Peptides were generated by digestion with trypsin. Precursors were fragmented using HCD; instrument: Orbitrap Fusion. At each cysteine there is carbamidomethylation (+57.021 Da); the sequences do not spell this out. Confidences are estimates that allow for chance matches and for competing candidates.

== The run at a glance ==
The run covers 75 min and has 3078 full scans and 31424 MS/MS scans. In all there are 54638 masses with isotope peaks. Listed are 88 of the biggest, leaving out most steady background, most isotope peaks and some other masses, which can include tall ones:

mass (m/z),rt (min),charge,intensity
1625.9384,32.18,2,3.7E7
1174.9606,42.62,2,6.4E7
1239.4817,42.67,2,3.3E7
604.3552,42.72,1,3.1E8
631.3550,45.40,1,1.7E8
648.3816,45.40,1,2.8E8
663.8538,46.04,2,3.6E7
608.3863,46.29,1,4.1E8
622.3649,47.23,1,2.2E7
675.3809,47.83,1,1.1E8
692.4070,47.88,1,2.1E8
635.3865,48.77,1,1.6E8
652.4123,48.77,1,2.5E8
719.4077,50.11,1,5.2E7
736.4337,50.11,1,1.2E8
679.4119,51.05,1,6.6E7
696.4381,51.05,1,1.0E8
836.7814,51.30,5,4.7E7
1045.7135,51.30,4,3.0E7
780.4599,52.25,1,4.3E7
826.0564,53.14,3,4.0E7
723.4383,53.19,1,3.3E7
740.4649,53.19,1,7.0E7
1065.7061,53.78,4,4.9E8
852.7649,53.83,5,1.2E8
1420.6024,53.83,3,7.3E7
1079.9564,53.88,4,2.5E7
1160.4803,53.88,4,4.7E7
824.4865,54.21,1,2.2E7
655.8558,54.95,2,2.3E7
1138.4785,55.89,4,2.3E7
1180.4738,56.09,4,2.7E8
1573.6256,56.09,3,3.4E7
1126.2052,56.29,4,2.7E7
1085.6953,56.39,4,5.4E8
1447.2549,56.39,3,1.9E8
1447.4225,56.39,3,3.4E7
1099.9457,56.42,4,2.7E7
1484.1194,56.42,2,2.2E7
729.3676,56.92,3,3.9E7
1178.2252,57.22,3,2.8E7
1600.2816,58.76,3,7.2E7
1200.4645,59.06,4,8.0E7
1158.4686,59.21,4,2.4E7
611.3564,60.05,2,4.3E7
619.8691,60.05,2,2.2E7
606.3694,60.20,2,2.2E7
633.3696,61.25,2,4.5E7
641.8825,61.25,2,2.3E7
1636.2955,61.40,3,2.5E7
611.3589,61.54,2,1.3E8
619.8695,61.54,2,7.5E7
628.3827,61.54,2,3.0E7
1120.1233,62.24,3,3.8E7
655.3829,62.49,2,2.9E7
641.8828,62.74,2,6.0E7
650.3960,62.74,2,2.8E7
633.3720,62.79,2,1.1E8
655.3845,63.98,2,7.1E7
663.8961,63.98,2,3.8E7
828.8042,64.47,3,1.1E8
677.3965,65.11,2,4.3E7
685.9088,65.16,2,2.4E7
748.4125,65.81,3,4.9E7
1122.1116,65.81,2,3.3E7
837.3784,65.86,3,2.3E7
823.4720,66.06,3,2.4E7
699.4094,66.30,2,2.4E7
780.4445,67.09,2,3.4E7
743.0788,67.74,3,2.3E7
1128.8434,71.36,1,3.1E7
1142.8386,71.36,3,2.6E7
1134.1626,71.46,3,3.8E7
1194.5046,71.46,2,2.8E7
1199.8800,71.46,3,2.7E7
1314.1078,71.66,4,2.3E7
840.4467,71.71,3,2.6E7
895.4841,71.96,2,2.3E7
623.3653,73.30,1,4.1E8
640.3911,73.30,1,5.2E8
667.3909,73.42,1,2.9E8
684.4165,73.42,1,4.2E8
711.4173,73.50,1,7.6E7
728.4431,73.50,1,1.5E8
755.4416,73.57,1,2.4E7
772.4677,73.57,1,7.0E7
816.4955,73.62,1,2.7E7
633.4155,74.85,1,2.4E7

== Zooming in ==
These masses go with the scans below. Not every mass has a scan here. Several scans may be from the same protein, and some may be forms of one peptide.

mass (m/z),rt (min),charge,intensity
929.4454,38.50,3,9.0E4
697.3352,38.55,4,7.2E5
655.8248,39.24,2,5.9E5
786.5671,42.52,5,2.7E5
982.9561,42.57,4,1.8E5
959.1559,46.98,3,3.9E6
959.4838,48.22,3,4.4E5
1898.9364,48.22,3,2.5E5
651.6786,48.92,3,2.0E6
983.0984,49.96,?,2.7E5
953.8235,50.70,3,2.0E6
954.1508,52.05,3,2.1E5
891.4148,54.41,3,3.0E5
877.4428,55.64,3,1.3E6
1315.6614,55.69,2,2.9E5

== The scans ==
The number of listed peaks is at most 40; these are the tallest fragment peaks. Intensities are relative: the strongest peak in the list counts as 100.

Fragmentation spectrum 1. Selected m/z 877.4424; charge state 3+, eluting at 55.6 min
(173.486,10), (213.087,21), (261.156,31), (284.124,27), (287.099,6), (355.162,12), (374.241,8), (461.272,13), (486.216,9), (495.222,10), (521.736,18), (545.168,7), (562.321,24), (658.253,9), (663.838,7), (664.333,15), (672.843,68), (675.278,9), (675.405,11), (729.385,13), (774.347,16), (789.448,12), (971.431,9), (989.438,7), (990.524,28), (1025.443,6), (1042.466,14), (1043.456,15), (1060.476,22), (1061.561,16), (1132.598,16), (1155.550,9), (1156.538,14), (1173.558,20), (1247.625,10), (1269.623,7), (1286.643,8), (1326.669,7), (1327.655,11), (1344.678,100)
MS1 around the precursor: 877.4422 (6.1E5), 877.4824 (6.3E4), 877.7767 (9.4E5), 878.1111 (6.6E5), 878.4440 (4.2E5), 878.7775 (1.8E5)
Match: NGDSGMLVNTALLPDAANSNITSIGGK [high]
Fragment ions: y3 at 261.156 | y4 at 374.241 | y5 at 461.272 | y6 at 562.321 | y7 at 675.405 | y8 at 789.448 | y10 at 990.524 | y11 at 1061.561 | y12 at 1132.598 | y13 at 1247.625 | y14 at 1344.678 | y14(2+) at 672.843 | y15(2+) at 729.385 | b3 at 287.099 | b7 at 675.278 | b8 at 774.347 | b10 at 989.438 | b11 at 1060.476 | b12 at 1173.558 | b13 at 1286.643 | y14-H2O at 1326.669 | y14-NH3 at 1327.655 | y14-H2O(2+) at 663.838 | y14-NH3(2+) at 664.333 | b6-NH3 at 545.168 | b7-NH3 at 658.253 | b10-H2O at 971.431 | b11-H2O at 1042.466 | b11-NH3 at 1043.456 | b12-H2O at 1155.550 | b12-NH3 at 1156.538 | b13-NH3 at 1269.623 | internal PD at 213.087 | internal PDA at 284.124 | internal PDAA at 355.162

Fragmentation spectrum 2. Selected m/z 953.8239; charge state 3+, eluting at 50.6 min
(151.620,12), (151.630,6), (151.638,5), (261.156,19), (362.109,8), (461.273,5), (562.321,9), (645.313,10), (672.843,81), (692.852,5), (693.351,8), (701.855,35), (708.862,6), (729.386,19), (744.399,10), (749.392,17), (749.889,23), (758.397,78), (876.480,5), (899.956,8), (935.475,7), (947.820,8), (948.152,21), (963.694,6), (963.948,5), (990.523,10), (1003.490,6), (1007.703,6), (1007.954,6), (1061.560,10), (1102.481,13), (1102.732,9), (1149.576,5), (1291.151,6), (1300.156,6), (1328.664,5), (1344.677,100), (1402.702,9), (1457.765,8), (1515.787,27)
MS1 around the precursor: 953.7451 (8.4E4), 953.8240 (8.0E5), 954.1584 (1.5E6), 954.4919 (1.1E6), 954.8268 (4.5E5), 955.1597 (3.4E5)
Relative to scan 1, this peptide measures about 229.14 Da heavier. The peaks in common include that scan's y3, y5, y6, y10, y11, y14, y14(2+) and y15(2+). Shifted by that mass: scan 1's b8 to 1003.490 (b10 here), b12 to 1402.702 (b14 here), b13 to 1515.787 (b15 here).
Match: TKNGDSGMLVNTALLPDAANSNITSIGGK [fairly high]
Fragment ions: y3 at 261.156 | y5 at 461.273 | y6 at 562.321 | y9 at 876.480 | y10 at 990.523 | y11 at 1061.560 | y14 at 1344.677 | y14(2+) at 672.843 | y15 at 1457.765 | y15(2+) at 729.386 | b10 at 1003.490 | b13(2+) at 645.313 | b14 at 1402.702 | b14(2+) at 701.855 | b15 at 1515.787 | b15(2+) at 758.397 | b18(2+) at 899.956 | b19(2+) at 935.475 | b23(2+) at 1149.576 | b26(2+) at 1300.156 | b27(2+) at 1328.664 | b14-H2O(2+) at 692.852 | b15-H2O(2+) at 749.392 | b15-NH3(2+) at 749.889 | b26-H2O(2+) at 1291.151 | p-H2O(3+) at 947.820 | p-NH3(3+) at 948.152 | b14-H2O(2+) 13C at 693.351

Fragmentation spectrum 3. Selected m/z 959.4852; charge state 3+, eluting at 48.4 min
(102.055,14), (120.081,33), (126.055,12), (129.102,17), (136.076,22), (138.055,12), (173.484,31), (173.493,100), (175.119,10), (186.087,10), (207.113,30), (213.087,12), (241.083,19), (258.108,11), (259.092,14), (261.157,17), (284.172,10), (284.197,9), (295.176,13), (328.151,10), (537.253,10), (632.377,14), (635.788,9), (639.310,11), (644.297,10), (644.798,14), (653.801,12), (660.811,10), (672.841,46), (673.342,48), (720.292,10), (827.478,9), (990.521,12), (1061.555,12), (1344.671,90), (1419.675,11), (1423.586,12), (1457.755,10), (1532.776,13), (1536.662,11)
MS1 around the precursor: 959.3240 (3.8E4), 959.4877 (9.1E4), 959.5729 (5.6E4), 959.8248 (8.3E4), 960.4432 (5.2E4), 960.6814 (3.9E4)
Match: TKN(deam)GDSGM(ox)LVNTALLPDAANSNITSIGGK [low] / TKNGDSGM(ox)LVN(deam)TALLPDAANSNITSIGGK [very low]
Fragment ions (best match): y3 at 261.157 | y10 at 990.521 | y11 at 1061.555 | y14 at 1344.671 | y14(2+) at 672.841 | y15 at 1457.755 | b13(2+) at 653.801 | b14 at 1419.675 | b15 at 1532.776 | y1-H2O at 129.102 | b3-NH3 at 328.151 | b13-H2O(2+) at 644.798 | internal DAA at 258.108 | y14(2+) 13C at 673.342

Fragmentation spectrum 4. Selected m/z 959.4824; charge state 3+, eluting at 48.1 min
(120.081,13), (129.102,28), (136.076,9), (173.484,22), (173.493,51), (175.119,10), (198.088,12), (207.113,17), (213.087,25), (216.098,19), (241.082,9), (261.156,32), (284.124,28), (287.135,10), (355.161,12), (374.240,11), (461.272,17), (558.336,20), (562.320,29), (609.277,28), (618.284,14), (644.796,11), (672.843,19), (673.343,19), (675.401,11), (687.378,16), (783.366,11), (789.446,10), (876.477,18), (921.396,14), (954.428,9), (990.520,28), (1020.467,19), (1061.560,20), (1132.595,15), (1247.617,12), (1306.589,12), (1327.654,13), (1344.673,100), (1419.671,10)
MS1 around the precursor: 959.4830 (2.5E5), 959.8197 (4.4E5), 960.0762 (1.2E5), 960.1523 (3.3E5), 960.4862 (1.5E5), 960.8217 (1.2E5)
Relative to scan 2, the neutral mass is about 16.98 Da heavier. Shared peaks include that scan's y3, y5, y6, y9, y10, y11, y14 and y14(2+). Moved by the same mass: scan 2's b10 to 1020.467, b14 to 1419.671.
Match: TKN(deam)GDSGM(ox)LVNTALLPDAANSNITSIGGK [fairly high]
Fragment ions: y3 at 261.156 | y4 at 374.240 | y5 at 461.272 | y6 at 562.320 | y7 at 675.401 | y8 at 789.446 | y9 at 876.477 | y10 at 990.520 | y11 at 1061.560 | y12 at 1132.595 | y13 at 1247.617 | y14 at 1344.673 | y14(2+) at 672.843 | b9 at 921.396 | b10 at 1020.467 | b12(2+) at 618.284 | b13 at 1306.589 | b14 at 1419.671 | y1-H2O at 129.102 | y14-NH3 at 1327.654 | b12-H2O(2+) at 609.277 | b13-H2O(2+) at 644.796 | internal NT-H2O at 198.088 | internal PD at 213.087 | internal NT at 216.098 | internal PDA at 284.124 | internal NTA at 287.135 | internal PDAA at 355.161 | y14(2+) 13C at 673.343

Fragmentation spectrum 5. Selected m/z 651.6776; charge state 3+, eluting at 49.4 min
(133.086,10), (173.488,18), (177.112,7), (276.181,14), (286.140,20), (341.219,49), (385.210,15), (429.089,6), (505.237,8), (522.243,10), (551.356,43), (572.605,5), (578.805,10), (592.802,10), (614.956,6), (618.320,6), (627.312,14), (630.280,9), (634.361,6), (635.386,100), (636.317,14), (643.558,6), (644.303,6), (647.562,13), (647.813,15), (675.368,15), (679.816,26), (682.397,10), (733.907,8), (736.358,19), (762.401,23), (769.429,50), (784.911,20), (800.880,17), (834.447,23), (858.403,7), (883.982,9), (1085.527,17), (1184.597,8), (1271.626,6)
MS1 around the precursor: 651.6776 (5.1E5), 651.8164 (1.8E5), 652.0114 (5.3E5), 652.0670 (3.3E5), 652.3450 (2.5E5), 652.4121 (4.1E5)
Match: ADVVWKDVDGVSMPIPPK [fairly high]
Fragment ions: y3 at 341.219 | y5 at 551.356 | y5(2+) at 276.181 | y6 at 682.397 | y7 at 769.429 | y14(2+) at 784.911 | y15(2+) at 834.447 | y16(2+) at 883.982 | b3 at 286.140 | b4 at 385.210 | b10 at 1085.527 | b11 at 1184.597 | b11(2+) at 592.802 | b12 at 1271.626 | b12(2+) at 636.317 | b12-H2O(2+) at 627.312

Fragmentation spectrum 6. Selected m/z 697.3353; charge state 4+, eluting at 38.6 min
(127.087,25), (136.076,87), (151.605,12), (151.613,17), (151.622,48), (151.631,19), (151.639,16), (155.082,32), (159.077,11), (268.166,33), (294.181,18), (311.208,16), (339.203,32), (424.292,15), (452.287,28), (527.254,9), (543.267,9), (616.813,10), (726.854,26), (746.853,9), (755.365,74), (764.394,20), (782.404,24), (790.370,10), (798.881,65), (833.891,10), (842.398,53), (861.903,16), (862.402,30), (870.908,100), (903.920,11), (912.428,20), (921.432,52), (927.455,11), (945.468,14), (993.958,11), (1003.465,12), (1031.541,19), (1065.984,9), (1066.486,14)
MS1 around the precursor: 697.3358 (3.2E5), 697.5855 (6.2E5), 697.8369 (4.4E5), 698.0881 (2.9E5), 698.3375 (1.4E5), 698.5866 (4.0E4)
Match: GPLAIDAGSYTGSSGGYNSPHNKNFFK [high]
Fragment ions: y2 at 294.181 | y8 at 1031.541 | y10(2+) at 616.813 | y12(2+) at 726.854 | y13(2+) at 755.365 | y14(2+) at 798.881 | y15(2+) at 842.398 | y16(2+) at 870.908 | y17(2+) at 921.432 | b2 at 155.082 | b3 at 268.166 | b4 at 339.203 | b5 at 452.287 | b9 at 782.404 | b10 at 945.468 | y13-NH3(2+) at 746.853 | y14-NH3(2+) at 790.370 | y15-NH3(2+) at 833.891 | y16-H2O(2+) at 861.903 | y16-NH3(2+) at 862.402 | y17-H2O(2+) at 912.428 | y18-H2O(2+) at 993.958 | y20-H2O(2+) at 1065.984 | y20-NH3(2+) at 1066.486 | b9-H2O at 764.394 | b10-H2O at 927.455 | a2 at 127.087 | a4 at 311.208 | a5 at 424.292 | internal TG at 159.077 | Y immonium at 136.076

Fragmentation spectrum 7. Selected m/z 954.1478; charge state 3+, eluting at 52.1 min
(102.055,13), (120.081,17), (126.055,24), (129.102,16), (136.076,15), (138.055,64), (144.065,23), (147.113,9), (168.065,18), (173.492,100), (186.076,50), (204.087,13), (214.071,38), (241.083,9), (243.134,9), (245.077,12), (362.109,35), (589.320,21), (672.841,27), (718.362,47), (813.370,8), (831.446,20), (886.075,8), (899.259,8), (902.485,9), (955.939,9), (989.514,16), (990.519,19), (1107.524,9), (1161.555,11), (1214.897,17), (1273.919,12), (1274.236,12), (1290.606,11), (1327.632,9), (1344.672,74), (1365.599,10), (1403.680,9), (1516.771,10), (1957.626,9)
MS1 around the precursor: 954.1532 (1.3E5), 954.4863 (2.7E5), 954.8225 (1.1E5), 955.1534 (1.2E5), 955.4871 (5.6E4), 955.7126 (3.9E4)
Match: TKN(deam)GDSGMLVNTALLPDAANSNITSIGGK [low] / TKNGDSGMLVN(deam)TALLPDAANSNITSIGGK [very low]
Fragment ions (best match): y1 at 147.113 | y10 at 990.519 | y14 at 1344.672 | y14(2+) at 672.841 | b13 at 1290.606 | b14 at 1403.680 | b15 at 1516.771 | y1-H2O at 129.102 | y14-NH3 at 1327.632

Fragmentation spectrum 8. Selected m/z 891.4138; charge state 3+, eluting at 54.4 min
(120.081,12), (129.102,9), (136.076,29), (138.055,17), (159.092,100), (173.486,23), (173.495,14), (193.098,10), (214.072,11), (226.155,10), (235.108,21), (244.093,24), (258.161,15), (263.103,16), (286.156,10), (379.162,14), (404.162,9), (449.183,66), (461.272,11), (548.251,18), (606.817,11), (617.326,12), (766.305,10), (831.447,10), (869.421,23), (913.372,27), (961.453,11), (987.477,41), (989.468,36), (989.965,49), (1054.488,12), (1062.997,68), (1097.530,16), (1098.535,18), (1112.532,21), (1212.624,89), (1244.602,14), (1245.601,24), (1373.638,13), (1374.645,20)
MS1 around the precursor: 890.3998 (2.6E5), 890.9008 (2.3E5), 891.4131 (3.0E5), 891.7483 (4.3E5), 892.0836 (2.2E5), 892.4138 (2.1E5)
Match: DFWVFGTNYTNDPKPGTDEALER [fairly high]
Fragment ions: y5 at 617.326 | y9 at 987.477 | y11 at 1212.624 | y11(2+) at 606.817 | y18(2+) at 989.468 | y19(2+) at 1062.997 | y20(2+) at 1112.532 | b2 at 263.103 | b3 at 449.183 | b4 at 548.251 | y10-NH3 at 1098.535 | y19-NH3(2+) at 1054.488 | a2 at 235.108 | internal PK at 226.155 | internal WV-CO at 258.161 | internal WV at 286.156 | internal TNY at 379.162 | F immonium at 120.081 | Y immonium at 136.076 | W immonium at 159.092 | y18(2+) 13C at 989.965
Probably co-isolated: DAGYEFDICFTSVQK/2 at m/z 890.40, with b3 at 244.093 | y4 at 461.272 | y7 at 869.421 | y9 at 1097.530 | y10 at 1244.602 | y11 at 1373.638

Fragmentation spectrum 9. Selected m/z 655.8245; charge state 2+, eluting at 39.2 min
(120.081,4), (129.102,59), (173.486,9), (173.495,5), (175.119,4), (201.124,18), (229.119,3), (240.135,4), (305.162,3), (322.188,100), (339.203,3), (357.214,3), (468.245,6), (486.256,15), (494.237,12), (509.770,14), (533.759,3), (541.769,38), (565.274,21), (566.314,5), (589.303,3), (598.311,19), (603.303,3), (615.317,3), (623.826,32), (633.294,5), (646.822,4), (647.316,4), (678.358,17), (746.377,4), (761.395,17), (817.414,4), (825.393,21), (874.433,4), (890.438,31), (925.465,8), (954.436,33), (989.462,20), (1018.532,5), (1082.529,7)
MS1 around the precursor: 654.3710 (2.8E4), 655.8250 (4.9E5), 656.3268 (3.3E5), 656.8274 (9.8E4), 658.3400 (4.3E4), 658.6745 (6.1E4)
Match: DLKEM(ox)LAGDFR [high]
Fragment ions: y1 at 175.119 | y2 at 322.188 | y4 at 494.237 | y5 at 565.274 | y6 at 678.358 | y7 at 825.393 | y8 at 954.436 | y9 at 1082.529 | y9(2+) at 541.769 | y10(2+) at 598.311 | b2 at 229.119 | b3 at 357.214 | b4 at 486.256 | b5 at 633.294 | b6 at 746.377 | b7 at 817.414 | b8 at 874.433 | b9 at 989.462 | y2-NH3 at 305.162 | y7-CH4SO at 761.395 | y8-CH4SO at 890.438 | y9-CH4SO at 1018.532 | y9-CH4SO(2+) at 509.770 | y10-CH4SO(2+) at 566.314 | y10-H2O(2+) at 589.303 | b3-H2O at 339.203 | b4-H2O at 468.245 | b9-CH4SO at 925.465 | a2 at 201.124 | p-CH4SO(2+) at 623.826 | p-H2O(2+) at 646.822 | p-NH3(2+) at 647.316 | F immonium at 120.081

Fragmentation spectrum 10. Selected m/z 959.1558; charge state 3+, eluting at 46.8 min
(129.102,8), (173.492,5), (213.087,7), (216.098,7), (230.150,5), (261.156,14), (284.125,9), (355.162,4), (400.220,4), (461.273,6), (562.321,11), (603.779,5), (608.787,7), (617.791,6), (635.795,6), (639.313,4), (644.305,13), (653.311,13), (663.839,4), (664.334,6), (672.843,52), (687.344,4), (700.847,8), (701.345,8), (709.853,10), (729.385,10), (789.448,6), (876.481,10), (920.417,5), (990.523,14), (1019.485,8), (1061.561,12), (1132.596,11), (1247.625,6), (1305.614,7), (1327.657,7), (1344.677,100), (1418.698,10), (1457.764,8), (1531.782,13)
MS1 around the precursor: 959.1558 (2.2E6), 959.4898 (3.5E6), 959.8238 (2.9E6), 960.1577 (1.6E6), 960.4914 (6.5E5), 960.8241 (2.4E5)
Compared with scan 4, this peptide measures about 0.98 Da lighter. Shared peaks include that scan's y8, y9, y10, y11, y12, y13, y14 and y14(2+). Moved by the same mass, divided by the ion's charge: that scan's b9 to 920.417, b10 to 1019.485, b12(2+) to 617.791, b13 to 1305.614, b14 to 1418.698.
Match: TKNGDSGM(ox)LVNTALLPDAANSNITSIGGK [high]
Fragment ions: y3 at 261.156 | y5 at 461.273 | y6 at 562.321 | y8 at 789.448 | y9 at 876.481 | y10 at 990.523 | y11 at 1061.561 | y12 at 1132.596 | y13 at 1247.625 | y14 at 1344.677 | y14(2+) at 672.843 | y15 at 1457.764 | y15(2+) at 729.385 | b2 at 230.150 | b9 at 920.417 | b10 at 1019.485 | b12(2+) at 617.791 | b13 at 1305.614 | b13(2+) at 653.311 | b14 at 1418.698 | b14(2+) at 709.853 | b15 at 1531.782 | y1-H2O at 129.102 | y14-NH3 at 1327.657 | y14-H2O(2+) at 663.839 | y14-NH3(2+) at 664.334 | b12-H2O(2+) at 608.787 | b13-H2O(2+) at 644.305 | b14-H2O(2+) at 700.847 | b14-NH3(2+) at 701.345 | internal PD at 213.087 | internal NT at 216.098 | internal PDA at 284.125 | internal PDAA at 355.162 | internal NTAL at 400.220

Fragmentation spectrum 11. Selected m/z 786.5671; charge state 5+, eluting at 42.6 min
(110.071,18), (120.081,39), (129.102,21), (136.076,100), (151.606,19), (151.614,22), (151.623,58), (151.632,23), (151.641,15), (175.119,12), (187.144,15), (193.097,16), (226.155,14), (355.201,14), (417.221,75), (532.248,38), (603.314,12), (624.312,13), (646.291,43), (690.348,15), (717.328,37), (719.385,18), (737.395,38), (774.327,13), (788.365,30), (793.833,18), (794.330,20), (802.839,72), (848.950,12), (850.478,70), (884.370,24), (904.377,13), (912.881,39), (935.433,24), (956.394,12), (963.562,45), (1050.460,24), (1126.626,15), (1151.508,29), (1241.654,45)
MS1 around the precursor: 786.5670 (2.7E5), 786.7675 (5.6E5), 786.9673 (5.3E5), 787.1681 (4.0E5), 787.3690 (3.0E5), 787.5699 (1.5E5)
Match: TIAHNSLLIYDPKETFSSSGYGGSDHTDFAANDGGQR [high]
Fragment ions: y1 at 175.119 | y4 at 417.221 | y5 at 532.248 | y6 at 646.291 | y7 at 717.328 | y8 at 788.365 | y9 at 935.433 | y10 at 1050.460 | y11 at 1151.508 | y15(2+) at 774.327 | y16(2+) at 802.839 | y17(2+) at 884.370 | y18(2+) at 912.881 | y19(2+) at 956.394 | b6 at 624.312 | b7 at 737.395 | b8 at 850.478 | b9 at 963.562 | b10 at 1126.626 | b11 at 1241.654 | b15(2+) at 848.950 | y16-H2O(2+) at 793.833 | y16-NH3(2+) at 794.330 | b7-H2O at 719.385 | a2 at 187.144 | internal PK at 226.155 | internal PKETF at 603.314 | internal PKETFS at 690.348 | H immonium at 110.071 | F immonium at 120.081 | Y immonium at 136.076

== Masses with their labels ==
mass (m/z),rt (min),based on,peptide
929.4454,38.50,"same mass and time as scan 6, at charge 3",GPLAIDAGSYTGSSGGYNSPHNKNFFK
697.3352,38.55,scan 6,GPLAIDAGSYTGSSGGYNSPHNKNFFK
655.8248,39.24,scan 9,DLKEM(ox)LAGDFR
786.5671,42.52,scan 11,TIAHNSLLIYDPKETFSSSGYGGSDHTDFAANDGGQR
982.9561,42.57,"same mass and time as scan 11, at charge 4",TIAHNSLLIYDPKETFSSSGYGGSDHTDFAANDGGQR
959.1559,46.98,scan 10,TKNGDSGM(ox)LVNTALLPDAANSNITSIGGK
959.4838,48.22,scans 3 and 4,TKN(deam)GDSGM(ox)LVNTALLPDAANSNITSIGGK
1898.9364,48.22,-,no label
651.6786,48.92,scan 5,ADVVWKDVDGVSMPIPPK
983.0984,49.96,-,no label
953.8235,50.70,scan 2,TKNGDSGMLVNTALLPDAANSNITSIGGK
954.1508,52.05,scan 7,TKN(deam)GDSGMLVNTALLPDAANSNITSIGGK (only a guess)
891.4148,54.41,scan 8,DFWVFGTNYTNDPKPGTDEALER
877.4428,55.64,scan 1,NGDSGMLVNTALLPDAANSNITSIGGK
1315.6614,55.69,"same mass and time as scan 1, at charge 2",NGDSGMLVNTALLPDAANSNITSIGGK